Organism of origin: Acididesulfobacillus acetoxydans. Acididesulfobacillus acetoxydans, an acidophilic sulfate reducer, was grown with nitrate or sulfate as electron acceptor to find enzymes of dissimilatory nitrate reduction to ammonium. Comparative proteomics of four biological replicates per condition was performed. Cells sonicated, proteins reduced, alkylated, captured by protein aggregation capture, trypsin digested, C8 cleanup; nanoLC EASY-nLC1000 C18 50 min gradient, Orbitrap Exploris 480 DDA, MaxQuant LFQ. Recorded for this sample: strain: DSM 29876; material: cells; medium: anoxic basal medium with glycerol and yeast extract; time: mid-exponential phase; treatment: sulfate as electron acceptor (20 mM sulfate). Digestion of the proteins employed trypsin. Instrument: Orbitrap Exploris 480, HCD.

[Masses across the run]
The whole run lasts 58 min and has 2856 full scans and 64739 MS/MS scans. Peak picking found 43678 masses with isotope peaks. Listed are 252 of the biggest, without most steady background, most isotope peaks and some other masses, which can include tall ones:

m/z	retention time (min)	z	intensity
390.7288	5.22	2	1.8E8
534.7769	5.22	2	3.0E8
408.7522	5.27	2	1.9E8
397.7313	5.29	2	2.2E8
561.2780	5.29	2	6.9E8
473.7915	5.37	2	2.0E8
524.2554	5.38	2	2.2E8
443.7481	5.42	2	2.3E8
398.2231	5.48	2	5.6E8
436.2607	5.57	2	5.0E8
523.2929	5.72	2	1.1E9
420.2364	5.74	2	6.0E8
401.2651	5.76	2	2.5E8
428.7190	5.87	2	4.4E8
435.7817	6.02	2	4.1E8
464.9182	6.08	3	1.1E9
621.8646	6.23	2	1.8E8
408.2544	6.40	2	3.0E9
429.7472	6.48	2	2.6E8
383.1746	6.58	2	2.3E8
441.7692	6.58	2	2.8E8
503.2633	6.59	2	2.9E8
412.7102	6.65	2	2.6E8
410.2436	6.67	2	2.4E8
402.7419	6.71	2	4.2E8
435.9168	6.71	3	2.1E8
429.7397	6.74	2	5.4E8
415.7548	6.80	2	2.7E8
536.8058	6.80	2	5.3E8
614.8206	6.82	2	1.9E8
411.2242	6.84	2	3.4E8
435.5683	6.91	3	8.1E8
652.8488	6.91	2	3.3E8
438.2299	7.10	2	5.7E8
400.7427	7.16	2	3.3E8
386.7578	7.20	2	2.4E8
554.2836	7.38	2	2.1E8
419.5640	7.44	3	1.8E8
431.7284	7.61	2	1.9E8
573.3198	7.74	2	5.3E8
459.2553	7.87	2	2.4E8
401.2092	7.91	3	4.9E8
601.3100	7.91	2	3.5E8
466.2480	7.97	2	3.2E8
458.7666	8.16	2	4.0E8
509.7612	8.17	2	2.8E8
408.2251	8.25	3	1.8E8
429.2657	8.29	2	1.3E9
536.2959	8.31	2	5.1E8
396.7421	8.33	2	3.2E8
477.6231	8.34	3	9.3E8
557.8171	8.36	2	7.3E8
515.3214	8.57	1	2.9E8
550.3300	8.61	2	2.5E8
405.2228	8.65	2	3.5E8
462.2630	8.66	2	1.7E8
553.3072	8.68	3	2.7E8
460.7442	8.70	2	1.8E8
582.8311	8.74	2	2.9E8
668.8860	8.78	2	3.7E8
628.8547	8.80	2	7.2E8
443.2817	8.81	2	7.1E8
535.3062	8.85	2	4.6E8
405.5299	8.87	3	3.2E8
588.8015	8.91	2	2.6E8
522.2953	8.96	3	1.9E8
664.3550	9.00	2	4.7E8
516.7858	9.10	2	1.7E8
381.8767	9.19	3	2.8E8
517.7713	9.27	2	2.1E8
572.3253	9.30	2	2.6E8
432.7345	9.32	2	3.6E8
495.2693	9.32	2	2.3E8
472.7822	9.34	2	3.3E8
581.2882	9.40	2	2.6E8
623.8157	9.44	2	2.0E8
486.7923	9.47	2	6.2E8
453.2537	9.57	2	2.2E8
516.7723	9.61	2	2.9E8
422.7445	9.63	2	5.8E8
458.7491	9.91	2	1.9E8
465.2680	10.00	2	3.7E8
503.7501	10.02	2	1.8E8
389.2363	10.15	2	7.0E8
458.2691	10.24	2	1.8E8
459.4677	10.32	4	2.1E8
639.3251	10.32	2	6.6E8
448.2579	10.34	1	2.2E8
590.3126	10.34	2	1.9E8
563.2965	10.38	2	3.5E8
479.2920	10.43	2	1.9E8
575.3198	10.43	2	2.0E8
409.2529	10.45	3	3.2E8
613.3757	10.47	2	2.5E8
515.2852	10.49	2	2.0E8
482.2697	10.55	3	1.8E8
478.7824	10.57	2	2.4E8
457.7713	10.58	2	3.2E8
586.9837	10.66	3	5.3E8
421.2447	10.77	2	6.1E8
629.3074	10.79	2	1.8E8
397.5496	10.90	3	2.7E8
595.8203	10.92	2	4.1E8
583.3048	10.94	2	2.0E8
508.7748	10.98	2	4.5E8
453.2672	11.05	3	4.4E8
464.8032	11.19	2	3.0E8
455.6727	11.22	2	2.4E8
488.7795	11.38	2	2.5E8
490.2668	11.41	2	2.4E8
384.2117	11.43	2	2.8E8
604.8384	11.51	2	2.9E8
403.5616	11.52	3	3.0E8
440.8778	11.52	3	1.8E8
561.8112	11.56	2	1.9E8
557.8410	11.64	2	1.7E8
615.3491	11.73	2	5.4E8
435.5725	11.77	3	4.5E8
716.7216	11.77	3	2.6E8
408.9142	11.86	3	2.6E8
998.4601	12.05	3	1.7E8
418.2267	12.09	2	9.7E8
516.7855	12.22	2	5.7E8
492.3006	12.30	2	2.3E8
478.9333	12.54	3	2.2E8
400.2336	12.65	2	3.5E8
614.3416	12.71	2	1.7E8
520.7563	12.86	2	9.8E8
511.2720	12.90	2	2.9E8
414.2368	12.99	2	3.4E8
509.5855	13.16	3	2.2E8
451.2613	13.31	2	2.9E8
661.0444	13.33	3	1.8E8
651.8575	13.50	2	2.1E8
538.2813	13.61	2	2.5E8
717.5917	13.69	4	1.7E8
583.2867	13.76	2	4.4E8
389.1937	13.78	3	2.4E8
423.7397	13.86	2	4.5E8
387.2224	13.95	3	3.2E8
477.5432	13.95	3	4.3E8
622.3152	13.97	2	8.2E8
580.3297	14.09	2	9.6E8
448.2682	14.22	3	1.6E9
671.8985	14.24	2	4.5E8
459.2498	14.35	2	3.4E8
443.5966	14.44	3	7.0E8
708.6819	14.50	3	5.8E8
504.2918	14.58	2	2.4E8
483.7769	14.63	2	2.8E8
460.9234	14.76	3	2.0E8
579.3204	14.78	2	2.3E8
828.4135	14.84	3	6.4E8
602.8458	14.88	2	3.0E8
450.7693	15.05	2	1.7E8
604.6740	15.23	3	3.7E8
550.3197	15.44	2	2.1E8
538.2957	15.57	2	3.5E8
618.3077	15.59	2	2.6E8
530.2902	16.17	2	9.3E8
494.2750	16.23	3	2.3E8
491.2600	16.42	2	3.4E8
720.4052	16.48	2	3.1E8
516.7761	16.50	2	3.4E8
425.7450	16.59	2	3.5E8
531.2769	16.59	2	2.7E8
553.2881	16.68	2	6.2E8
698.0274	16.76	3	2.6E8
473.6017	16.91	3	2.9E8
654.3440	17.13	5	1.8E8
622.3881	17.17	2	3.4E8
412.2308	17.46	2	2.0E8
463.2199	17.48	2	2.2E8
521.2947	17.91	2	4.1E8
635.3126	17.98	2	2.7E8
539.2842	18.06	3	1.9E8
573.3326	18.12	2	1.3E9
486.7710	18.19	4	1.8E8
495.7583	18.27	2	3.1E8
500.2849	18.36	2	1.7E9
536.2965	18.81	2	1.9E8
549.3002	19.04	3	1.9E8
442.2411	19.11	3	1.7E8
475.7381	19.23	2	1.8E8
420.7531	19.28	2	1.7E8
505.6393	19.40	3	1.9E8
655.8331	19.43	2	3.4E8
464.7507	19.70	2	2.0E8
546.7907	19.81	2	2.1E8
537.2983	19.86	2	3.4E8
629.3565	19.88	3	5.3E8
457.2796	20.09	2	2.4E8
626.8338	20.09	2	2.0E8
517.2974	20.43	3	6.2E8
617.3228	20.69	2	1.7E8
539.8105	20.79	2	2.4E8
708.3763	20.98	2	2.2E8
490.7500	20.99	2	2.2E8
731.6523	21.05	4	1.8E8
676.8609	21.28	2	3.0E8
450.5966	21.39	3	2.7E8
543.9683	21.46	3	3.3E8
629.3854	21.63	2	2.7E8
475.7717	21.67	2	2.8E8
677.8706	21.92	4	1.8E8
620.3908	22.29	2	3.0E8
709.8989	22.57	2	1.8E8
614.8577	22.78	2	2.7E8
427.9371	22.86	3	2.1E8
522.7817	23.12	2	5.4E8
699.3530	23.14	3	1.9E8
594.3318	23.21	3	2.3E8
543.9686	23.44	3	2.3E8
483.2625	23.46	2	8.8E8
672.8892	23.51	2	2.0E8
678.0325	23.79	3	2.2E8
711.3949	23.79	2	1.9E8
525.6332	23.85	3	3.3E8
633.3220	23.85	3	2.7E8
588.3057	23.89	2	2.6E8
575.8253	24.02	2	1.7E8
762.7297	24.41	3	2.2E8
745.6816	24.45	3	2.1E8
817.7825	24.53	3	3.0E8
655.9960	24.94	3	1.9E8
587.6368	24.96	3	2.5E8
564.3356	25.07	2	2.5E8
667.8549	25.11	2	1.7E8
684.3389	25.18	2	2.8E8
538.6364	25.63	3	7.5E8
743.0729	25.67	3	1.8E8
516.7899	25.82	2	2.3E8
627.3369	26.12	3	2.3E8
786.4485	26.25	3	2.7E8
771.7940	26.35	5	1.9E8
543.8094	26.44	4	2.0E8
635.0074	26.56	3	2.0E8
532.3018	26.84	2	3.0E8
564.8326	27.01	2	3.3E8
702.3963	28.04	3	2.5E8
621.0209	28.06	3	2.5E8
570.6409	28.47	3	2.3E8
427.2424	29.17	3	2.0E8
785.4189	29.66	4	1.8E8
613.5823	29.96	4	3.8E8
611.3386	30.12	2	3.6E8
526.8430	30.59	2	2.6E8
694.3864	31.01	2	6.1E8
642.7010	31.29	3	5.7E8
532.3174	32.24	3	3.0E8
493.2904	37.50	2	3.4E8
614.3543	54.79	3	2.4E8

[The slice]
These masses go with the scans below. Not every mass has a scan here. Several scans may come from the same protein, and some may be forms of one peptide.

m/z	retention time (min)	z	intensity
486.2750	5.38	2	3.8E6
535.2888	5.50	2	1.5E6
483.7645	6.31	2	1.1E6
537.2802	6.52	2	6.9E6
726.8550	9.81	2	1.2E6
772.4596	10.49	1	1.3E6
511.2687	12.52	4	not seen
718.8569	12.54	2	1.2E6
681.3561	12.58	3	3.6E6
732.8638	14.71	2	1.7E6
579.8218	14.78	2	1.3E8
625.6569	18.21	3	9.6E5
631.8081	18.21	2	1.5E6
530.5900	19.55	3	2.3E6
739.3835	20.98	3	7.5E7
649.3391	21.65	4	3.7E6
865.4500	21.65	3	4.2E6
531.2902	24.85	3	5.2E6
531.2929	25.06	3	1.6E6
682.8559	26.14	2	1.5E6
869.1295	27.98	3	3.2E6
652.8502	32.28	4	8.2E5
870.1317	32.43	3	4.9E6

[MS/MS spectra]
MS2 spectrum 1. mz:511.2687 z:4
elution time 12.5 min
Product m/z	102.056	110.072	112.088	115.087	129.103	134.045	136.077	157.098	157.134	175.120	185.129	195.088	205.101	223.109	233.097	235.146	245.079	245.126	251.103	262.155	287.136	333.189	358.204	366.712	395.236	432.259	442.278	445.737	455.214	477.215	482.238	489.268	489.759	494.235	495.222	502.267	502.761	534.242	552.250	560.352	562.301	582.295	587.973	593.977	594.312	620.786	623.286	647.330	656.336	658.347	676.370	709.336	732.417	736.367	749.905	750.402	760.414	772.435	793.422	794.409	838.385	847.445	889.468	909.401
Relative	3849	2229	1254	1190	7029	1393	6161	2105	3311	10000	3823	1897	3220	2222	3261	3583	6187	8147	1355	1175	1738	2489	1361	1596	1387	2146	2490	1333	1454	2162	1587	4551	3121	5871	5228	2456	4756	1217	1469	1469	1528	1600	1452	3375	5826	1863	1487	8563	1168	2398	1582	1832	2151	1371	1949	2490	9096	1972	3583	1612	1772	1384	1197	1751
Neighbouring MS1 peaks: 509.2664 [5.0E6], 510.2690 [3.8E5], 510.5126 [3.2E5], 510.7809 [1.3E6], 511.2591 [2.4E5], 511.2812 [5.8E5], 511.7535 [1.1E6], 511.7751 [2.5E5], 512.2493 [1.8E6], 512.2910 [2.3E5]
First choice: YVGHSPDRQEALEKVTGR
Confidence: 90%
Other candidates: nothing close
Protein: 4-hydroxybenzoyl-CoA reductase subunit alpha (DEACI_1597, A0A8S0WN18)
Marked peaks: 102.056 -> imm(E), 110.072 -> imm(H), 112.088 -> imm(R-NH3), 136.077 -> imm(Y), 175.120 -> y1, 235.146 -> a2, 245.126 -> b2-H2O, 333.189 -> y3, 432.259 -> y4, 445.737 -> y16 4+, 560.352 -> y5, 593.977 -> y16 3+, 594.312 -> y16 3+ M+1, 620.786 -> b11 2+, 749.905 -> y13 2+, 750.402 -> y13 2+ M+1, 793.422 -> y14 2+

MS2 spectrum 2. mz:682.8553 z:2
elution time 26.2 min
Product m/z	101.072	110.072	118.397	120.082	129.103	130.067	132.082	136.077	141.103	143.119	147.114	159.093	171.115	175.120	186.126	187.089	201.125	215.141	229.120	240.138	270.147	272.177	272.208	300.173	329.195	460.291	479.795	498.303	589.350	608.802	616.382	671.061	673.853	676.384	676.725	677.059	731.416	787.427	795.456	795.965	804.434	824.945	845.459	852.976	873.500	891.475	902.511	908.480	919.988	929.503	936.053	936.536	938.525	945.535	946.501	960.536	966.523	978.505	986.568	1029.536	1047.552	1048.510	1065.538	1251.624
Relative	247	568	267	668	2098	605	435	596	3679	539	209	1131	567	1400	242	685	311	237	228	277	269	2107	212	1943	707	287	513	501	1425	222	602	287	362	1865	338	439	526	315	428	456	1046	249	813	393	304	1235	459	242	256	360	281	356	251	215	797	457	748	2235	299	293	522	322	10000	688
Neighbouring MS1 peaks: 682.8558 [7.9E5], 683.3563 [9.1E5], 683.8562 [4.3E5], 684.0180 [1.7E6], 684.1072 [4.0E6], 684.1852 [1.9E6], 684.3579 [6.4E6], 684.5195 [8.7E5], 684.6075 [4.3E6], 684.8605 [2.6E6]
First choice: IWSSSQSPFAVR
Confidence: 99%
Other candidates: nothing close
Protein: 4-hydroxybenzoyl-CoA reductase subunit alpha (DEACI_1597, A0A8S0WN18)
Marked peaks: 101.072 -> imm(Q), 120.082 -> imm(F), 143.119 -> int AV-CO, 159.093 -> imm(W), 171.115 -> int AV, 175.120 -> y1, 272.177 -> a2, 300.173 -> b2, 589.350 -> y5, 673.853 -> prec-H2O 2+, 676.384 -> y6, 804.434 -> y7, 891.475 -> y8, 978.505 -> y9, 1048.510 -> y10-NH3, 1065.538 -> y10, 1251.624 -> y11

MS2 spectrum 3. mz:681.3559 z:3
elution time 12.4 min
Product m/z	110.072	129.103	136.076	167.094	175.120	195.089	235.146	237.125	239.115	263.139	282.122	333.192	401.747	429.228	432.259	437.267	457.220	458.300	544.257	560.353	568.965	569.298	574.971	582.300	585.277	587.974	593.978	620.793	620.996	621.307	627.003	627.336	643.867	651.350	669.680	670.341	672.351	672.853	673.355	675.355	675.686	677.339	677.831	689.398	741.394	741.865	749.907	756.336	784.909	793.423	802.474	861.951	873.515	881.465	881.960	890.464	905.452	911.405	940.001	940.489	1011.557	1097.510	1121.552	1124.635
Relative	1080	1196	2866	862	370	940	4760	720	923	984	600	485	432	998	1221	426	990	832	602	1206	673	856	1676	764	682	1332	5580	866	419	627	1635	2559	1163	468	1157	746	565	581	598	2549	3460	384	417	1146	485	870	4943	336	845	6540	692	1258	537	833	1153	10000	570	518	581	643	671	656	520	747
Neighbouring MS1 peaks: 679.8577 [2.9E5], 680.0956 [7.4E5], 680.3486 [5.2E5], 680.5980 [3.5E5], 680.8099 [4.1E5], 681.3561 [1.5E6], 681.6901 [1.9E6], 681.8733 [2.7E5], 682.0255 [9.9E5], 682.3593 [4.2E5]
Same neutral mass as scan 1, in a different charge state and at about the same time. The peaks in common include scan 1's b11 2+, y1, y3, y4, y5, y13 2+, y14 2+ and y16 3+.
First choice: YVGHSPDRQEALEKVTGR
Confidence: 99%
Other candidates: nothing close
Protein: 4-hydroxybenzoyl-CoA reductase subunit alpha (DEACI_1597, A0A8S0WN18)
Marked peaks: 110.072 -> imm(H), 136.076 -> imm(Y), 167.094 -> int GH-CO, 175.120 -> y1, 195.089 -> int GH, 235.146 -> a2, 263.139 -> b2, 282.122 -> int GHS, 333.192 -> y3, 401.747 -> y7 2+, 429.228 -> a4, 432.259 -> y4, 437.267 -> y8 2+, 457.220 -> b4, 544.257 -> b5, 560.353 -> y5, 574.971 -> y15 3+, 585.277 -> b10 2+, 593.978 -> y16 3+, 620.793 -> b11 2+, 627.003 -> y17 3+, 627.336 -> y17 3+ M+1, 643.867 -> y11 2+, 675.355 -> prec-H2O 3+, 675.686 -> prec-NH3 3+, 677.339 -> b12 2+, 689.398 -> y6, 741.394 -> y13-NH3 2+, 741.865 -> b13 2+, 749.907 -> y13 2+, 756.336 -> b7, 784.909 -> y14-NH3 2+, 793.423 -> y14 2+, 802.474 -> y7, 861.951 -> y15 2+, 873.515 -> y8, 881.465 -> y16-H2O 2+, 881.960 -> y16-NH3 2+, 890.464 -> y16 2+, 940.001 -> y17 2+
Looks chimeric with: THLSLTHDPTLK (2+, m/z 681.88): 239.115 -> b2, 458.300 -> y4, 905.452 -> b8, 1011.557 -> y9, 1124.635 -> y10

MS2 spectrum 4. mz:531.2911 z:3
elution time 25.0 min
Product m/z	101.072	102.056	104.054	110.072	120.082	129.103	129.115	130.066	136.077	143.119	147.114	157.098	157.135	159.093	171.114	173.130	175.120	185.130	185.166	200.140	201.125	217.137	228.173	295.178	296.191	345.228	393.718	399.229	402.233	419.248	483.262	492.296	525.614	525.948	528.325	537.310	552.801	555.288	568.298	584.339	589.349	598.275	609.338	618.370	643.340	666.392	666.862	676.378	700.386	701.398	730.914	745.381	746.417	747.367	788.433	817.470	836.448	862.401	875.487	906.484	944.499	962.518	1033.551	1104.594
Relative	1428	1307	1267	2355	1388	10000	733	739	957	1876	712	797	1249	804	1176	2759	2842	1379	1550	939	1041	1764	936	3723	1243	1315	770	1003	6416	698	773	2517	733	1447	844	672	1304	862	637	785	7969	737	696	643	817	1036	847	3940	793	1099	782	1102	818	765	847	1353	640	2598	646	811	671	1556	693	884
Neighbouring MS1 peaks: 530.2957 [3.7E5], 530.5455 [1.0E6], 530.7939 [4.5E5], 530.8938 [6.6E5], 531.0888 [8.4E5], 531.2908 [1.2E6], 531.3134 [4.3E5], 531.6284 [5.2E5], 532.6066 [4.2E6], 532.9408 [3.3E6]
Against scan 2, the neutral mass is about 227.16 Da heavier. Recurring here: scan 2's y1, y5 and y6.
First choice: VKIWSSSQSPFAVR
Confidence: 90%
Other candidates: nothing close
Protein: 4-hydroxybenzoyl-CoA reductase subunit alpha (DEACI_1597, A0A8S0WN18)
Marked peaks: 101.072 -> imm(Q), 120.082 -> imm(F), 129.115 -> imm(R), 159.093 -> imm(W), 175.120 -> y1, 228.173 -> b2, 295.178 -> y5 2+, 345.228 -> y3, 393.718 -> y7-H2O 2+, 492.296 -> y4, 525.614 -> prec-NH3 3+, 589.349 -> y5, 676.378 -> y6, 701.398 -> b6, 788.433 -> b7
Looks chimeric with: VALVPDHFTPNKDIASAEQAKLMR (5+, m/z 531.09): 171.114 -> b2, 419.248 -> y3, 875.487 -> y7, 1033.551 -> y9, 1104.594 -> y10

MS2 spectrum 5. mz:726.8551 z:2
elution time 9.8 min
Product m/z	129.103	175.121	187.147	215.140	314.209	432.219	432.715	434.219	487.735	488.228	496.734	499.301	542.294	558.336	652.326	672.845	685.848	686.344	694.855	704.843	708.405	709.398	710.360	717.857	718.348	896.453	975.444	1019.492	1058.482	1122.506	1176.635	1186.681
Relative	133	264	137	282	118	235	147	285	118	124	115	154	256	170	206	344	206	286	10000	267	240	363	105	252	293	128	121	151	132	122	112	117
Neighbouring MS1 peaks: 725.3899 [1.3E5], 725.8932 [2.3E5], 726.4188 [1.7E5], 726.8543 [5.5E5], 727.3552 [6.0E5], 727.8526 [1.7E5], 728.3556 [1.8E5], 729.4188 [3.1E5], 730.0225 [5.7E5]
First choice: TLVM[+15.9949]EGRSEGAMR
Confidence: 99%
Other candidates: nothing close
Protein: 4-hydroxybenzoyl-CoA reductase subunit alpha (DEACI_1597, A0A8S0WN18)
Marked peaks: 175.121 -> y1, 187.147 -> a2, 215.140 -> b2, 314.209 -> b3, 432.219 -> y8 2+, 434.219 -> y4, 487.735 -> y9-H2O 2+, 488.228 -> y9-NH3 2+, 496.734 -> y9 2+, 694.855 -> prec-CH4SO 2+, 717.857 -> prec-H2O 2+, 718.348 -> prec-NH3 2+, 975.444 -> y9-NH3, 1019.492 -> b9, 1058.482 -> b10-H2O

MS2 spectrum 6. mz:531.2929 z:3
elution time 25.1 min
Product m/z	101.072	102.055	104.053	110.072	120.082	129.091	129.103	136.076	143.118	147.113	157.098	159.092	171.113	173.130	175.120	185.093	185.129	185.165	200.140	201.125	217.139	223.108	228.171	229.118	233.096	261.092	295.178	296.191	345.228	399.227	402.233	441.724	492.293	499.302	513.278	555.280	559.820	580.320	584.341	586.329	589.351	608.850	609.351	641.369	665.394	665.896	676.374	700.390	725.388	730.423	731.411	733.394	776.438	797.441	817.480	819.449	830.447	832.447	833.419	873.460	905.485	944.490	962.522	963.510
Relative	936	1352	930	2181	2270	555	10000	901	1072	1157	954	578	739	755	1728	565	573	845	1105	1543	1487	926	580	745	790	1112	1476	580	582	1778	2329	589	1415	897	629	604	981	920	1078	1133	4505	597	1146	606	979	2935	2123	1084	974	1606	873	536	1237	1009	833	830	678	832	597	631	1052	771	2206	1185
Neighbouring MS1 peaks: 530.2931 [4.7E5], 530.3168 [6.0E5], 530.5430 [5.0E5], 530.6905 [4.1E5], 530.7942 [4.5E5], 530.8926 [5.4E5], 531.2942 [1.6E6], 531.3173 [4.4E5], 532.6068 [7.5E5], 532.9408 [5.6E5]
The same precursor as scan 4 and at about the same time. Shared peaks include scan 4's b2, y1, y3, y4, y5, y5 2+ and y6.
First choice: VKIWSSSQSPFAVR
Confidence: 90%
Other candidates: nothing close
Protein: 4-hydroxybenzoyl-CoA reductase subunit alpha (DEACI_1597, A0A8S0WN18)
Marked peaks: 101.072 -> imm(Q), 120.082 -> imm(F), 159.092 -> imm(W), 175.120 -> y1, 228.171 -> b2, 295.178 -> y5 2+, 345.228 -> y3, 492.293 -> y4, 589.351 -> y5, 676.374 -> y6, 873.460 -> y8-H2O

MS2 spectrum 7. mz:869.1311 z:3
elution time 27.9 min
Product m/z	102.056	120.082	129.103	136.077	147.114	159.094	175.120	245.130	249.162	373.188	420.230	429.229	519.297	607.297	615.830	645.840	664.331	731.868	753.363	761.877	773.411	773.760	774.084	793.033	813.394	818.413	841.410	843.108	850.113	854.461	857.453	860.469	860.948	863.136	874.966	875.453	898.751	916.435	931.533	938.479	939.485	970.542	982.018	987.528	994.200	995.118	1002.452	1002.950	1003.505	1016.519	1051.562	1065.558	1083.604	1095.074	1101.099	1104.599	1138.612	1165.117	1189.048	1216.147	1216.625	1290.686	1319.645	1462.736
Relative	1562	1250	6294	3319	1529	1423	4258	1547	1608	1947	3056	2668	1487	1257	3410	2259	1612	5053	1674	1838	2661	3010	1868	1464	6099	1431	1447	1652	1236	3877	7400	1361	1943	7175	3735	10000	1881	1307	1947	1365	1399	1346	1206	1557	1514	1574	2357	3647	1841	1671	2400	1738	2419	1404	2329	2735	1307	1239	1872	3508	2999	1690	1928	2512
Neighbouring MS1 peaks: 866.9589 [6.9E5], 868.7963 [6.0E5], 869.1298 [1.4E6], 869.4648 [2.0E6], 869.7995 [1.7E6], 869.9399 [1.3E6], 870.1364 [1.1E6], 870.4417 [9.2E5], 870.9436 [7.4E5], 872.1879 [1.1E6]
First choice: GTELSRELTSRYEIIPQGLSAER
Confidence: 90%
Other candidates: nothing close
Protein: Acetyl-CoA acetyltransferase (DEACI_1943, A0A8S0W7Y6)
Marked peaks: 102.056 -> imm(E), 136.077 -> imm(Y), 175.120 -> y1, 373.188 -> int SRE, 420.230 -> y8-H2O 2+, 429.229 -> y8 2+, 615.830 -> b11 2+, 753.363 -> b13-NH3 2+, 761.877 -> b13 2+, 818.413 -> b14 2+, 857.453 -> y8, 860.469 -> y15 2+, 863.136 -> prec-H2O 3+, 874.966 -> b15 2+, 970.542 -> y9, 987.528 -> b9, 1083.604 -> y10, 1216.147 -> b22 2+
Looks chimeric with: IYGDWTKPQMVSWK (2+, m/z 869.94): 147.114 -> y1, 519.297 -> y4, 875.453 -> y7, 1104.599 -> y9, 1319.645 -> b11

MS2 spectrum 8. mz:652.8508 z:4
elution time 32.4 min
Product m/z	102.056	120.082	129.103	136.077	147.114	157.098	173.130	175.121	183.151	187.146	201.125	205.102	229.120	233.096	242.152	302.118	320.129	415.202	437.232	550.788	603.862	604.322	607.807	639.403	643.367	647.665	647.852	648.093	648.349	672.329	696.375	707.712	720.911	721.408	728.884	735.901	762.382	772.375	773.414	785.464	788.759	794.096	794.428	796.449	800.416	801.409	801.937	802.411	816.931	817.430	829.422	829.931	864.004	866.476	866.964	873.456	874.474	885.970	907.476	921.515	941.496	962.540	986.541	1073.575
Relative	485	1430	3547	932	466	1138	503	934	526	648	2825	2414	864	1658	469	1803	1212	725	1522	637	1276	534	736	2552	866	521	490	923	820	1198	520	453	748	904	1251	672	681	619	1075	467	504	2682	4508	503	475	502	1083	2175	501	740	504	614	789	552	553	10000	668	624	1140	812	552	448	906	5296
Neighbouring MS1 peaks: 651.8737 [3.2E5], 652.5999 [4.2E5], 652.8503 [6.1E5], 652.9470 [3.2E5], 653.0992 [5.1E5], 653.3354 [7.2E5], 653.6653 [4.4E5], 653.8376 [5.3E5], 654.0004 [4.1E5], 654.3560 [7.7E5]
First choice: DIPDRVVPIFIENPQRDGPFGAR
Confidence: 90%
Other candidates: nothing close
Protein: 4-hydroxybenzoyl-CoA reductase subunit alpha (DEACI_1597, A0A8S0WN18)
Marked peaks: 102.056 -> imm(E), 120.082 -> imm(F), 175.121 -> y1, 201.125 -> a2, 229.120 -> b2, 550.788 -> y10 2+, 604.322 -> y6, 607.807 -> y11 2+, 648.349 -> prec-H2O 4+, 672.329 -> y12 2+, 696.375 -> b6, 728.884 -> y13 2+, 794.096 -> y21 3+, 794.428 -> b14-H2O 2+, 802.411 -> y14 2+, 874.474 -> b8-H2O, 907.476 -> y16 2+

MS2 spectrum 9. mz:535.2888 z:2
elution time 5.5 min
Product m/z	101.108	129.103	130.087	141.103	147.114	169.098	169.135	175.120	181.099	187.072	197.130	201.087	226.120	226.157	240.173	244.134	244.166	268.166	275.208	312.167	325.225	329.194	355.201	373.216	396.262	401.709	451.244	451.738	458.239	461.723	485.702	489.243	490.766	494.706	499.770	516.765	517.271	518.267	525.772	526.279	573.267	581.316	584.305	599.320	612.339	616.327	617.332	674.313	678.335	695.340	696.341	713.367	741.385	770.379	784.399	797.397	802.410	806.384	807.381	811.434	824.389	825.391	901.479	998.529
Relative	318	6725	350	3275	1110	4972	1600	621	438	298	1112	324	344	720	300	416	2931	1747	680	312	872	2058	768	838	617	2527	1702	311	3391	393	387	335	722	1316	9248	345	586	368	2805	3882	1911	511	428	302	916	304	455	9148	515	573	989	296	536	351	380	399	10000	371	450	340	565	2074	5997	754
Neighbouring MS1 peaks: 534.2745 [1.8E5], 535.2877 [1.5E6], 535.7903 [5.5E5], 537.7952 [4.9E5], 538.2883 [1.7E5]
First choice: APVKTDEGPR
Confidence: 99%
Other candidates: nothing close
Protein: Acetyl-CoA acetyltransferase (DEACI_1943, A0A8S0W7Y6)
Marked peaks: 101.108 -> imm(K), 141.103 -> a2, 169.098 -> b2, 169.135 -> int PV-CO, 175.120 -> y1, 187.072 -> int EG, 197.130 -> int PV, 240.173 -> a3, 268.166 -> b3, 312.167 -> y3-NH3, 325.225 -> int PVK, 329.194 -> y3, 396.262 -> b4, 401.709 -> y7 2+, 451.244 -> y8 2+, 458.239 -> y4, 490.766 -> y9-H2O 2+, 499.770 -> y9 2+, 526.279 -> prec-H2O 2+, 573.267 -> y5, 612.339 -> b6, 674.313 -> y6, 741.385 -> b7, 784.399 -> y7-H2O, 802.410 -> y7, 901.479 -> y8, 998.529 -> y9

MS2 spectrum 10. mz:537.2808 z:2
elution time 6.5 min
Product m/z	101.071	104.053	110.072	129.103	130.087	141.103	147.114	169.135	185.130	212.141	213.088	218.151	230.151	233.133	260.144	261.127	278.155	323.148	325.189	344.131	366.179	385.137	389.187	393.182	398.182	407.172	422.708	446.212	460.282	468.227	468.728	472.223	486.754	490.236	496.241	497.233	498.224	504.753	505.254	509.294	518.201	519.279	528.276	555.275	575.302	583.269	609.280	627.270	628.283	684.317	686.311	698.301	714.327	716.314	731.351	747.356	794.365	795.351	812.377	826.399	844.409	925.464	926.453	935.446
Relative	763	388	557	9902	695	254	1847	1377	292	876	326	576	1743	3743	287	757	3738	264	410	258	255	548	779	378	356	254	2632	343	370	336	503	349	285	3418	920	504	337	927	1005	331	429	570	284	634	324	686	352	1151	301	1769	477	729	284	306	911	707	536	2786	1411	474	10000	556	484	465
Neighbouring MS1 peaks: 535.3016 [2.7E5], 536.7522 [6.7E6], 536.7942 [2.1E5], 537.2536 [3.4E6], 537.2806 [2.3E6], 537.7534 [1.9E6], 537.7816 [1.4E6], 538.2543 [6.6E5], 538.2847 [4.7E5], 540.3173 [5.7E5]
First choice: TKPGDDLEAK
Confidence: 99%
Other candidates: nothing close
Protein: Aldolase-type TIM barrel (DEACI_4105, A0A8S0WIE4)
Marked peaks: 129.103 -> y1-H2O, 130.087 -> y1-NH3, 147.114 -> y1, 212.141 -> b2-H2O, 218.151 -> y2, 230.151 -> b2, 385.137 -> int PGDD, 422.708 -> y8 2+, 460.282 -> y4, 486.754 -> y9 2+, 498.224 -> int PGDDL, 528.276 -> prec-H2O 2+, 575.302 -> y5, 747.356 -> y7, 826.399 -> y8-H2O, 844.409 -> y8
Looks chimeric with: M[+15.9949]LQGHPDMK (2+, m/z 536.75): 261.127 -> b2, 278.155 -> y2, 389.187 -> b3, 393.182 -> y3, 446.212 -> b4, 490.236 -> y4, 583.269 -> b5, 684.317 -> y6, 795.351 -> b7, 812.377 -> y7, 925.464 -> y8

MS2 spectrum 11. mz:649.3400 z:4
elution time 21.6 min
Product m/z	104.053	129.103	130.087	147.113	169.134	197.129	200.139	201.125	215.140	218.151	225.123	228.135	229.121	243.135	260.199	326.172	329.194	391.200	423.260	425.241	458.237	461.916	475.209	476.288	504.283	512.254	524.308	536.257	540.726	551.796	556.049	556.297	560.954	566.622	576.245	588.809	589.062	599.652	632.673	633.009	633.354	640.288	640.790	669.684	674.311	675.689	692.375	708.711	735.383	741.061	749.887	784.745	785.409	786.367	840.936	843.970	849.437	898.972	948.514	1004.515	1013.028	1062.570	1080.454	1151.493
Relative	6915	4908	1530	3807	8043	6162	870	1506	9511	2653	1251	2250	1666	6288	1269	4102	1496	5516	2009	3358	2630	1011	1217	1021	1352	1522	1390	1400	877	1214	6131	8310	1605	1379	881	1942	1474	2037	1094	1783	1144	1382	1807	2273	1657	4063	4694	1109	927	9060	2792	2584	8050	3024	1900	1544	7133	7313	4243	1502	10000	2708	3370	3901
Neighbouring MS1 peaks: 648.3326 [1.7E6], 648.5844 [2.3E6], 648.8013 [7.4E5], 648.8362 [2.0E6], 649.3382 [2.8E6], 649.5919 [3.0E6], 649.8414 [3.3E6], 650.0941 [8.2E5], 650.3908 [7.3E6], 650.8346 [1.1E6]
Compared with scan 9, this peptide measures about 1524.77 Da heavier. The peaks in common include that scan's y3, y4 and y6.
First choice: EIMPVEVVQADGTRAPVKTDEGPR
Confidence: 99%
Other candidates: nothing close
Protein: Acetyl-CoA acetyltransferase (DEACI_1943, A0A8S0W7Y6)
Marked peaks: 104.053 -> imm(M), 169.134 -> int PV-CO, 197.129 -> int PV, 200.139 -> int VQ-CO, 201.125 -> int VE-CO, 215.140 -> a2, 225.123 -> b2-H2O, 228.135 -> int VQ, 229.121 -> int VE, 243.135 -> b2, 326.172 -> int PVE, 329.194 -> y3, 425.241 -> int PVEV, 458.237 -> y4, 461.916 -> y13 3+, 524.308 -> int PVEVV, 556.049 -> y21 4+, 556.297 -> y21 4+ M+1, 566.622 -> y16 3+, 588.809 -> y22 4+, 589.062 -> y22 4+ M+1, 599.652 -> y17 3+, 632.673 -> y18 3+, 633.009 -> y18 3+ M+1, 674.311 -> y6, 675.689 -> y19 3+, 692.375 -> y13 2+, 708.711 -> y20 3+, 741.061 -> y21 3+, 749.887 -> y14 2+, 784.745 -> y22 3+, 785.409 -> y15 2+, 849.437 -> y16 2+, 898.972 -> y17 2+, 948.514 -> y18 2+, 1004.515 -> y19-NH3 2+, 1013.028 -> y19 2+, 1062.570 -> y20 2+

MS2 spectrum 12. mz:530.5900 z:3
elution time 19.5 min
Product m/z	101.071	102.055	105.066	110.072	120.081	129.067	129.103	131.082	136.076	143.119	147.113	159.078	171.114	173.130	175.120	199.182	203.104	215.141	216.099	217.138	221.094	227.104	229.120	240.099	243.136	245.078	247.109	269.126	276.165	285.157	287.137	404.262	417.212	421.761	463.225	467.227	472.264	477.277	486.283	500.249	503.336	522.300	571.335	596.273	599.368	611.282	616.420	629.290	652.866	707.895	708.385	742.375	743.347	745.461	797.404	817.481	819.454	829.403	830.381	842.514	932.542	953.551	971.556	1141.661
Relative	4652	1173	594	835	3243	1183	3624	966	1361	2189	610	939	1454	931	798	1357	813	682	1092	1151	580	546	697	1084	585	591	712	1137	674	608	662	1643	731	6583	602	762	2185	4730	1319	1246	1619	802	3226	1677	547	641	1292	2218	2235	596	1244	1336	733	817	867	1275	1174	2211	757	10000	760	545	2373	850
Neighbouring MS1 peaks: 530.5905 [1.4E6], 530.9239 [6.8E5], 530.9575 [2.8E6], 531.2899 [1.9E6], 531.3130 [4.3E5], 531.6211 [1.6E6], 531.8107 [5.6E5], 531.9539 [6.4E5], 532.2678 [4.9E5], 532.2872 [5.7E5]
First choice: QQLDEFSLESHEK
Confidence: 90%
Other candidates: nothing close
Protein: Acetyl-CoA acetyltransferase (DEACI_1943, A0A8S0W7Y6)
Marked peaks: 101.071 -> a1, 102.055 -> imm(E), 110.072 -> imm(H), 120.081 -> imm(F), 129.103 -> y1-H2O, 147.113 -> y1, 240.099 -> b2-NH3, 467.227 -> b4-H2O, 500.249 -> y4, 596.273 -> b5-H2O, 611.282 -> y5-H2O, 629.290 -> y5, 742.375 -> y6, 829.403 -> y7
Looks chimeric with: ASQYGIEPELVKTR (3+, m/z 530.96): 159.078 -> b2, 175.120 -> y1, 287.137 -> b3, 404.262 -> y3, 503.336 -> y4, 616.420 -> y5, 745.461 -> y6, 842.514 -> y7, 971.556 -> y8, 1141.661 -> y10

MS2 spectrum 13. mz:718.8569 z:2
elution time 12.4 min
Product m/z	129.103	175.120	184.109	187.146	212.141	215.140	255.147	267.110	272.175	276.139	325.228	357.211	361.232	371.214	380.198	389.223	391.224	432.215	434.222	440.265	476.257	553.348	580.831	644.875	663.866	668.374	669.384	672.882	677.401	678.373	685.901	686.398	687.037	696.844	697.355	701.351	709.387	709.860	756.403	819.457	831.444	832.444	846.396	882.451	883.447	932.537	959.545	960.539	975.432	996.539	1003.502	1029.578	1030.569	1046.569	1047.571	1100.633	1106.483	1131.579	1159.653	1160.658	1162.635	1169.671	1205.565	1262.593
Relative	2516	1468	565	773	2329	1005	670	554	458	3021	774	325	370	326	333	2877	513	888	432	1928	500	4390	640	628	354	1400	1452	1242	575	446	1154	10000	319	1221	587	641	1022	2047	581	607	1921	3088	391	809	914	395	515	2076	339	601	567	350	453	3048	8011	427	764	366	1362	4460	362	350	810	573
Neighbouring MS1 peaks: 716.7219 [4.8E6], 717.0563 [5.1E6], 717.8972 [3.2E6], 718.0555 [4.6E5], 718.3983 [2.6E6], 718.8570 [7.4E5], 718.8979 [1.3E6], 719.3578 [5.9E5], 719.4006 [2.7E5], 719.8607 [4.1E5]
Against scan 5, the neutral mass is about 16.00 Da lighter. The peaks in common include that scan's b2, y1, y4 and y8 2+. Moved by the same mass: scan 5's b9 to 1003.502.
First choice: TLVMEGRSEGAMR
Confidence: 90%
Other candidates: nothing close
Protein: 4-hydroxybenzoyl-CoA reductase subunit alpha (DEACI_1597, A0A8S0WN18)
Marked peaks: 175.120 -> y1, 187.146 -> a2, 215.140 -> b2, 432.215 -> y8 2+, 434.222 -> y4, 709.860 -> prec-H2O 2+, 846.396 -> y8-NH3, 975.432 -> y9-NH3, 1003.502 -> b9, 1106.483 -> y10-NH3, 1205.565 -> y11-NH3, 1262.593 -> b12
Looks chimeric with: M[+15.9949]KISKYDLPAPR (2+, m/z 717.90): 272.175 -> y2, 276.139 -> b2, 389.223 -> b3, 440.265 -> y4, 476.257 -> b4, 553.348 -> y5, 668.374 -> y6, 831.444 -> y7, 882.451 -> b7, 1046.569 -> y9, 1159.653 -> y10

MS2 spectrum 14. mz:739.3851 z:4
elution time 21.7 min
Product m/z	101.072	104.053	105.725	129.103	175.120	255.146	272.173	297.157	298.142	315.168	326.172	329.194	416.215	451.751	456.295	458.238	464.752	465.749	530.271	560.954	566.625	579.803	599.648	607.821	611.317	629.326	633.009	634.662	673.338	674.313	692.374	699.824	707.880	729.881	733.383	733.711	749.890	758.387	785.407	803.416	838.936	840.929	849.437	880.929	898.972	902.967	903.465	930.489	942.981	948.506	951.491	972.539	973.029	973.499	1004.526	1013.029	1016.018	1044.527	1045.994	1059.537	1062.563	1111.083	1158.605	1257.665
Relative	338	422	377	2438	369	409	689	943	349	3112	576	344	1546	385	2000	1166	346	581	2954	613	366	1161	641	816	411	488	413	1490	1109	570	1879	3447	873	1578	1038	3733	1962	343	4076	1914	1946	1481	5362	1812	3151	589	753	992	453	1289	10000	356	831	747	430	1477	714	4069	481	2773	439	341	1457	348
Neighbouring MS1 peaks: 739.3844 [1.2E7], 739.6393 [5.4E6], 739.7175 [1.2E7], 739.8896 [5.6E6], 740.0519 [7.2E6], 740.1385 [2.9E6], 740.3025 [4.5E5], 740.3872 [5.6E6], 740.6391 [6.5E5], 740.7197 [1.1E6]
Against scan 11, the neutral mass is about 360.18 Da heavier. Shared peaks include scan 11's y15 2+, y16 2+, y16 3+, y17 2+, y17 3+, y18 2+, y19 2+ and y20 2+.
First choice: FGREIMPVEVVQADGTRAPVKTDEGPR
Confidence: 99%
Other candidates: nothing close
Protein: Acetyl-CoA acetyltransferase (DEACI_1943, A0A8S0W7Y6)
Marked peaks: 101.072 -> imm(Q), 104.053 -> imm(M), 175.120 -> y1, 255.146 -> y2-NH3, 272.173 -> y2, 326.172 -> int PVE, 329.194 -> y3, 416.215 -> b7 2+, 458.238 -> y4, 465.749 -> b8 2+, 530.271 -> b9 2+, 566.625 -> y16 3+, 579.803 -> b10 2+, 599.648 -> y17 3+, 629.326 -> b17 3+, 674.313 -> y6, 692.374 -> y13 2+, 749.890 -> y14 2+, 785.407 -> y15 2+, 840.929 -> y16-NH3 2+, 849.437 -> y16 2+, 898.972 -> y17 2+, 930.489 -> b8, 948.506 -> y18 2+, 1013.029 -> y19 2+, 1059.537 -> b9, 1062.563 -> y20 2+, 1111.083 -> y21 2+, 1158.605 -> b10, 1257.665 -> b11
Looks chimeric with: KGEPQAFLMGNSATGRDLAPR (3+, m/z 739.38): 315.168 -> b3, 456.295 -> y4, 611.317 -> b6, 758.387 -> b7

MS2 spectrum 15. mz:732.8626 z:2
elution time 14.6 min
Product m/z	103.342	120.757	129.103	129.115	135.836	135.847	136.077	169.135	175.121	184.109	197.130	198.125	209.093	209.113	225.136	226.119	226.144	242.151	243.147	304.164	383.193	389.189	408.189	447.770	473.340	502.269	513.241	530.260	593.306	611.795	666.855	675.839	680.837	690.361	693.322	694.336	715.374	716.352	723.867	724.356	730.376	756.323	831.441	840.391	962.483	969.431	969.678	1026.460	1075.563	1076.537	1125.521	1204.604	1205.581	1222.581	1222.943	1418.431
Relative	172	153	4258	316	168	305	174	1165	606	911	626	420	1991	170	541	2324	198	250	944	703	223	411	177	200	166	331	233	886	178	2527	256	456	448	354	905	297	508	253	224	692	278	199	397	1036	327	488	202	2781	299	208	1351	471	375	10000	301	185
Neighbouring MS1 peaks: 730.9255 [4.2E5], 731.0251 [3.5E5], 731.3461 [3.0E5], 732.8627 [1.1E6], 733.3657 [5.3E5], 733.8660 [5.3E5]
First choice: NKPVGEFYPEER
Confidence: 99%
Other candidates: nothing close
Protein: Histidinol-phosphatase (DEACI_0229, A0A8S0Y090)
Marked peaks: 129.115 -> imm(R), 136.077 -> imm(Y), 169.135 -> int PV-CO, 175.121 -> y1, 197.130 -> int PV, 225.136 -> b2-H2O, 226.119 -> b2-NH3, 243.147 -> b2, 304.164 -> y2, 383.193 -> int PVGE, 513.241 -> y4-NH3, 530.260 -> y4, 611.795 -> y10 2+, 675.839 -> y11 2+, 693.322 -> y5, 723.867 -> prec-H2O 2+, 724.356 -> prec-NH3 2+, 840.391 -> y6, 969.431 -> y7, 1026.460 -> y8, 1125.521 -> y9, 1222.581 -> y10

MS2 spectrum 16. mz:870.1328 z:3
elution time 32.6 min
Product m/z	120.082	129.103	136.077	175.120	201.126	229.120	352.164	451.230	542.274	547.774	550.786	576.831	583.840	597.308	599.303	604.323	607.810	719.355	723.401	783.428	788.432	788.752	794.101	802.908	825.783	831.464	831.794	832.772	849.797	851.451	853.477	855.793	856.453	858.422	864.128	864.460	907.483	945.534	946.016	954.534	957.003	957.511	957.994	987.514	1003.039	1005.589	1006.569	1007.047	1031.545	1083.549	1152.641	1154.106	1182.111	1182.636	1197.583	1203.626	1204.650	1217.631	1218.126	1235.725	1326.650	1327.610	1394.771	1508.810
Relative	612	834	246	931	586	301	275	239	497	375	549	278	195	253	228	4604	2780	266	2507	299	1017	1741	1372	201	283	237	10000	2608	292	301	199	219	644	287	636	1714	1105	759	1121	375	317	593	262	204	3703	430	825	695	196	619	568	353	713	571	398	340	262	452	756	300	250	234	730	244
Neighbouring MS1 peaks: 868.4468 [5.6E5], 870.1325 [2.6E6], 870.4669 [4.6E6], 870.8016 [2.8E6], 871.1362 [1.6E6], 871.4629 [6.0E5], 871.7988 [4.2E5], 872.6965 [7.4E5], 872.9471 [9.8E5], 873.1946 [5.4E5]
The same neutral mass as scan 8, at another charge and at about the same time. Shared peaks include that scan's b2, y1, y6, y10 2+, y11 2+ and y16 2+.
First choice: DIPDRVVPIFIENPQRDGPFGAR
Confidence: 99%
Other candidates: nothing close
Protein: 4-hydroxybenzoyl-CoA reductase subunit alpha (DEACI_1597, A0A8S0WN18)
Marked peaks: 120.082 -> imm(F), 175.120 -> y1, 201.126 -> a2, 229.120 -> b2, 542.274 -> y10-NH3 2+, 550.786 -> y10 2+, 576.831 -> b10 2+, 597.308 -> b5, 599.303 -> y11-NH3 2+, 604.323 -> y6, 607.810 -> y11 2+, 719.355 -> y7, 858.422 -> y8-NH3, 864.128 -> prec-H2O 3+, 864.460 -> prec-NH3 3+, 907.483 -> y16 2+, 945.534 -> b16 2+, 957.003 -> y17 2+, 957.511 -> y17 2+ M+1, 1003.039 -> b17 2+, 1005.589 -> b9, 1031.545 -> b18 2+, 1083.549 -> y10-NH3, 1152.641 -> b10, 1182.111 -> b21 2+, 1197.583 -> y11-NH3, 1217.631 -> b22 2+, 1218.126 -> b22 2+ M+1, 1326.650 -> y12-NH3, 1394.771 -> b12, 1508.810 -> b13

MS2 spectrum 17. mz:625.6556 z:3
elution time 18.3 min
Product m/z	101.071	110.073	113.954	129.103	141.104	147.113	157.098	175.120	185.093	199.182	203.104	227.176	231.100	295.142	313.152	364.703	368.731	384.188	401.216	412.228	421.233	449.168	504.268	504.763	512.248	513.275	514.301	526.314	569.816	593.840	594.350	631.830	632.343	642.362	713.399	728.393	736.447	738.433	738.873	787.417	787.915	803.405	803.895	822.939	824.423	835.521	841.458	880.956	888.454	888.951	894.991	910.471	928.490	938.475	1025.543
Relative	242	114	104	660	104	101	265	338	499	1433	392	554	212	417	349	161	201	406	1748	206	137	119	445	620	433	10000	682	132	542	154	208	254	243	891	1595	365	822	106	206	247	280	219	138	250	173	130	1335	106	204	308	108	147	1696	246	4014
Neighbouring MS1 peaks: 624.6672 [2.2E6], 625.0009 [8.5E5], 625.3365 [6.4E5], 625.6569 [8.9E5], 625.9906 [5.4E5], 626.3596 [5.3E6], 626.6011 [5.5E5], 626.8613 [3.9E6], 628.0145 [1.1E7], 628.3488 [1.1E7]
First choice: VGLEVDYRPGEEEKVR
Confidence: 90%
Other candidates: nothing close
Protein: Histidinol-phosphatase (DEACI_0229, A0A8S0Y090)
Marked peaks: 129.103 -> a2, 157.098 -> b2, 175.120 -> y1, 514.301 -> y4-NH3, 631.830 -> y10 2+, 642.362 -> y5-H2O, 738.873 -> y12 2+, 803.405 -> y13 2+, 888.454 -> y15 2+, 888.951 -> y15 2+ M+1
Looks chimeric with: LLPSQAQIPER (2+, m/z 626.36): 227.176 -> b2, 401.216 -> y3, 713.399 -> y6, 841.458 -> y7, 928.490 -> y8, 1025.543 -> y9

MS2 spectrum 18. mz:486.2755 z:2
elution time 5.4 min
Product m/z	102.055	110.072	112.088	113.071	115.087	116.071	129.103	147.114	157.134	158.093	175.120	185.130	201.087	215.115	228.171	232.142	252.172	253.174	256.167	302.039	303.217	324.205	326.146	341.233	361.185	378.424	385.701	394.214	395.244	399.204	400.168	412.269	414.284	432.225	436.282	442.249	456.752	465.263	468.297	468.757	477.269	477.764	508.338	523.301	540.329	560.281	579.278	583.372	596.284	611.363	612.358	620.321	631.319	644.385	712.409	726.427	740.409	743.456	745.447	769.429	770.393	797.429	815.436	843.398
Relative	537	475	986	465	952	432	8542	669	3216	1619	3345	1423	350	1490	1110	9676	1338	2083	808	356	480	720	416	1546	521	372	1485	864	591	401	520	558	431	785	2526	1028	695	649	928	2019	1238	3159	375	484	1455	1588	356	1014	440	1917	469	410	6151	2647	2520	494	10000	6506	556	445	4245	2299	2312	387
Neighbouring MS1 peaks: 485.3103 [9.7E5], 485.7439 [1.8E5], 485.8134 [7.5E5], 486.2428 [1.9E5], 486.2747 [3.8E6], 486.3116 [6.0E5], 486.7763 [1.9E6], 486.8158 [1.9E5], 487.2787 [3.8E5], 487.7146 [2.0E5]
First choice: ALRAQAEGR
Confidence: 99%
Other candidates: nothing close
Protein: Acetyl-CoA acetyltransferase (DEACI_1943, A0A8S0W7Y6)
Marked peaks: 102.055 -> imm(E), 112.088 -> imm(R-NH3), 157.134 -> a2, 158.093 -> y1-NH3, 175.120 -> y1, 185.130 -> b2, 201.087 -> int AE, 215.115 -> y2-NH3, 232.142 -> y2, 324.205 -> b3-NH3, 341.233 -> b3, 361.185 -> y3, 385.701 -> y7-NH3 2+, 394.214 -> y7 2+, 395.244 -> b4-NH3, 412.269 -> b4, 432.225 -> y4, 477.269 -> prec-H2O 2+, 477.764 -> prec-NH3 2+, 523.301 -> b5-NH3, 540.329 -> b5, 560.281 -> y5, 583.372 -> a6, 611.363 -> b6, 631.319 -> y6, 712.409 -> a7, 740.409 -> b7, 770.393 -> y7-NH3, 797.429 -> b8

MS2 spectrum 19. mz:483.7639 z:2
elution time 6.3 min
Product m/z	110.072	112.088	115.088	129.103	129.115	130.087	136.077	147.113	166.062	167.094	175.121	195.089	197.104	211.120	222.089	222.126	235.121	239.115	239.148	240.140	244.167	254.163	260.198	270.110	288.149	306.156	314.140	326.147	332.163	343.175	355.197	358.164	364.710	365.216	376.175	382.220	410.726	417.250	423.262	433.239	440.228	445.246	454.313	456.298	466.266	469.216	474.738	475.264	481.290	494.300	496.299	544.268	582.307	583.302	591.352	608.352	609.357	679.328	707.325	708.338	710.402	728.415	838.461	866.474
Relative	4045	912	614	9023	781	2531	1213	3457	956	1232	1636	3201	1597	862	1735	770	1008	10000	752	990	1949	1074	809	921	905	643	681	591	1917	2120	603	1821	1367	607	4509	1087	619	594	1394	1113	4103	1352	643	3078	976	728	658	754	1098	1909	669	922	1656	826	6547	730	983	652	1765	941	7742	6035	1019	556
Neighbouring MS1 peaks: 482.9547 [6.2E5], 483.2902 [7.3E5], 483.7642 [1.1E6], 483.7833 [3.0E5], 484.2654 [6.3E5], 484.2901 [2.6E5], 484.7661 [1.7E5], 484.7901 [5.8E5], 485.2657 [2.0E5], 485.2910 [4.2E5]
First choice: THHPAYLK
Confidence: 99%
Other candidates: nothing close
Protein: asparagine synthase (glutamine-hydrolyzing) (DEACI_2460, A0A8S0WZ31)
Marked peaks: 110.072 -> imm(H), 129.103 -> y1-H2O, 130.087 -> y1-NH3, 136.077 -> imm(Y), 147.113 -> y1, 211.120 -> a2, 235.121 -> int HP, 239.115 -> b2, 260.198 -> y2, 306.156 -> int HPA, 332.163 -> int PAY, 358.164 -> b3-H2O, 364.710 -> y6 2+, 376.175 -> b3, 423.262 -> y3, 433.239 -> y7 2+, 445.246 -> int PAYL, 494.300 -> y4, 544.268 -> b5, 591.352 -> y5, 707.325 -> b6, 728.415 -> y6

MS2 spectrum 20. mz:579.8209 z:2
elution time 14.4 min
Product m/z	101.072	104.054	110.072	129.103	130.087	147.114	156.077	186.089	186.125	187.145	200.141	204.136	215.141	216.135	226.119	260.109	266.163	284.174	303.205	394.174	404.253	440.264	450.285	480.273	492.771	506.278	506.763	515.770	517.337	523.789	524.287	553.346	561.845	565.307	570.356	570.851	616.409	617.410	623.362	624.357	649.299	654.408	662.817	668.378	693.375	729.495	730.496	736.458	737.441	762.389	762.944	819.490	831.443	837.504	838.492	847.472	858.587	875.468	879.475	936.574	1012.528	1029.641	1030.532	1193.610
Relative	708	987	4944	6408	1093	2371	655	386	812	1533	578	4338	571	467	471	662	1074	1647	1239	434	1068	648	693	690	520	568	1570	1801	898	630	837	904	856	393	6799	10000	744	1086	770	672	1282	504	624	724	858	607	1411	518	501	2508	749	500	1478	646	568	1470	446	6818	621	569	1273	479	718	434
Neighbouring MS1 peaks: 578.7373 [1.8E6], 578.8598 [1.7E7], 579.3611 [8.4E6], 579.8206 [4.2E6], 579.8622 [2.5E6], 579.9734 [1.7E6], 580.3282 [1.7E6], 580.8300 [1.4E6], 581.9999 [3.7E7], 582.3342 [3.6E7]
First choice: SRFEEILHK
Confidence: 98%
Other candidates: nothing close
Protein: Aldolase-type TIM barrel (DEACI_4105, A0A8S0WIE4)
Marked peaks: 110.072 -> imm(H), 129.103 -> y1-H2O, 130.087 -> y1-NH3, 147.114 -> y1, 266.163 -> y2-H2O, 284.174 -> y2, 506.763 -> b8 2+, 649.299 -> b5, 762.389 -> b6, 847.472 -> a7, 875.468 -> b7, 1012.528 -> b8
Looks chimeric with: QGNKLVLTVGK (2+, m/z 578.86): 186.089 -> b2, 204.136 -> y2, 303.205 -> y3, 404.253 -> y4, 517.337 -> y5, 616.409 -> y6, 729.495 -> y7

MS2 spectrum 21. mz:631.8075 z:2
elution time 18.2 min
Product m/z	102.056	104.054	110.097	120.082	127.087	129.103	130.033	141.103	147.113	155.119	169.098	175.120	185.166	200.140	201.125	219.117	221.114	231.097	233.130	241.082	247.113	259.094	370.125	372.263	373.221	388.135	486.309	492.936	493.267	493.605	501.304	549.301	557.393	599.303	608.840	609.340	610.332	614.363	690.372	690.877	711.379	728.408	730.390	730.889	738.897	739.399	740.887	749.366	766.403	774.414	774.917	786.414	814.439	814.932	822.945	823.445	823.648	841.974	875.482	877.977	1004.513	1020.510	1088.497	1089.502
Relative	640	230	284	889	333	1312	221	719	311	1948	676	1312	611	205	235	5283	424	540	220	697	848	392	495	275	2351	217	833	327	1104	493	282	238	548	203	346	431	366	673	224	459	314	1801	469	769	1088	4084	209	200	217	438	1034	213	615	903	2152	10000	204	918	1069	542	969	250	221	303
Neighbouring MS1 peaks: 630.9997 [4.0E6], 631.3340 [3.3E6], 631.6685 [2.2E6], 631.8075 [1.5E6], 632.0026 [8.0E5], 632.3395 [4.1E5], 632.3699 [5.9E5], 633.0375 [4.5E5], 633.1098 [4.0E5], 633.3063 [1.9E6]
First choice: EEEFNQLPTR
Confidence: 99%
Other candidates: nothing close
Protein: 4-hydroxybenzoyl-CoA reductase subunit alpha (DEACI_1597, A0A8S0WN18)
Marked peaks: 102.056 -> a1, 120.082 -> imm(F), 175.120 -> y1, 231.097 -> a2, 241.082 -> b2-H2O, 259.094 -> b2, 370.125 -> b3-H2O, 373.221 -> y3, 388.135 -> b3, 486.309 -> y4, 614.363 -> y5, 711.379 -> y6-NH3, 728.408 -> y6, 875.482 -> y7, 1004.513 -> y8, 1088.497 -> b9

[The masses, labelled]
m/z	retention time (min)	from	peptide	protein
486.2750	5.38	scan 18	ALRAQAEGR	Acetyl-CoA acetyltransferase (A0A8S0W7Y6)
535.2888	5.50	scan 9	APVKTDEGPR	Acetyl-CoA acetyltransferase (A0A8S0W7Y6)
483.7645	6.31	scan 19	THHPAYLK	asparagine synthase (glutamine-hydrolyzing) (A0A8S0WZ31)
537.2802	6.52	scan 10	TKPGDDLEAK	Aldolase-type TIM barrel (A0A8S0WIE4)
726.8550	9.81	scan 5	TLVM[+15.9949]EGRSEGAMR	4-hydroxybenzoyl-CoA reductase subunit alpha (A0A8S0WN18)
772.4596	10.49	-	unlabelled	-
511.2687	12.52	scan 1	YVGHSPDRQEALEKVTGR	4-hydroxybenzoyl-CoA reductase subunit alpha (A0A8S0WN18)
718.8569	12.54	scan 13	TLVMEGRSEGAMR	4-hydroxybenzoyl-CoA reductase subunit alpha (A0A8S0WN18)
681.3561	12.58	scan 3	YVGHSPDRQEALEKVTGR	4-hydroxybenzoyl-CoA reductase subunit alpha (A0A8S0WN18)
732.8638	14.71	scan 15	NKPVGEFYPEER	Histidinol-phosphatase (A0A8S0Y090)
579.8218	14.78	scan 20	SRFEEILHK	Aldolase-type TIM barrel (A0A8S0WIE4)
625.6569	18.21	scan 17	VGLEVDYRPGEEEKVR	Histidinol-phosphatase (A0A8S0Y090)
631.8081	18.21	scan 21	EEEFNQLPTR	4-hydroxybenzoyl-CoA reductase subunit alpha (A0A8S0WN18)
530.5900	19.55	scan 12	QQLDEFSLESHEK	Acetyl-CoA acetyltransferase (A0A8S0W7Y6)
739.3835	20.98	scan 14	FGREIMPVEVVQADGTRAPVKTDEGPR	Acetyl-CoA acetyltransferase (A0A8S0W7Y6)
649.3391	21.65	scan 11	EIMPVEVVQADGTRAPVKTDEGPR	Acetyl-CoA acetyltransferase (A0A8S0W7Y6)
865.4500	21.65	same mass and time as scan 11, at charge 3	EIMPVEVVQADGTRAPVKTDEGPR	Acetyl-CoA acetyltransferase (A0A8S0W7Y6)
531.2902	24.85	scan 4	VKIWSSSQSPFAVR	4-hydroxybenzoyl-CoA reductase subunit alpha (A0A8S0WN18)
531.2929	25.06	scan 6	VKIWSSSQSPFAVR	4-hydroxybenzoyl-CoA reductase subunit alpha (A0A8S0WN18)
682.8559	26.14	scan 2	IWSSSQSPFAVR	4-hydroxybenzoyl-CoA reductase subunit alpha (A0A8S0WN18)
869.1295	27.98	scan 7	GTELSRELTSRYEIIPQGLSAER	Acetyl-CoA acetyltransferase (A0A8S0W7Y6)
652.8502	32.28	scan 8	DIPDRVVPIFIENPQRDGPFGAR	4-hydroxybenzoyl-CoA reductase subunit alpha (A0A8S0WN18)
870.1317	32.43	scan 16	DIPDRVVPIFIENPQRDGPFGAR	4-hydroxybenzoyl-CoA reductase subunit alpha (A0A8S0WN18)

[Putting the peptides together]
- Scans 1, 2, 3, 4, 5, 6, 8, 13, 16 and 21: 6 peptides of 4-hydroxybenzoyl-CoA reductase subunit alpha (DEACI_1597, A0A8S0WN18). These scans cover residues 2-14, 20-37, 228-241, 297-306 and 730-752 of its 797 residues.
- Scans 7, 9, 11, 12, 14 and 18: 6 peptides of Acetyl-CoA acetyltransferase (DEACI_1943, A0A8S0W7Y6). These scans cover residues 126-148 and 158-206 of its 379 residues.
- Scans 10 and 20: 2 peptides of Aldolase-type TIM barrel (DEACI_4105, A0A8S0WIE4). These scans cover residues 2-10 and 176-185 of its 344 residues.
- Scans 15 and 17: 2 peptides of Histidinol-phosphatase (DEACI_0229, A0A8S0Y090). These scans cover residues 67-82 and 185-196 of its 257 residues.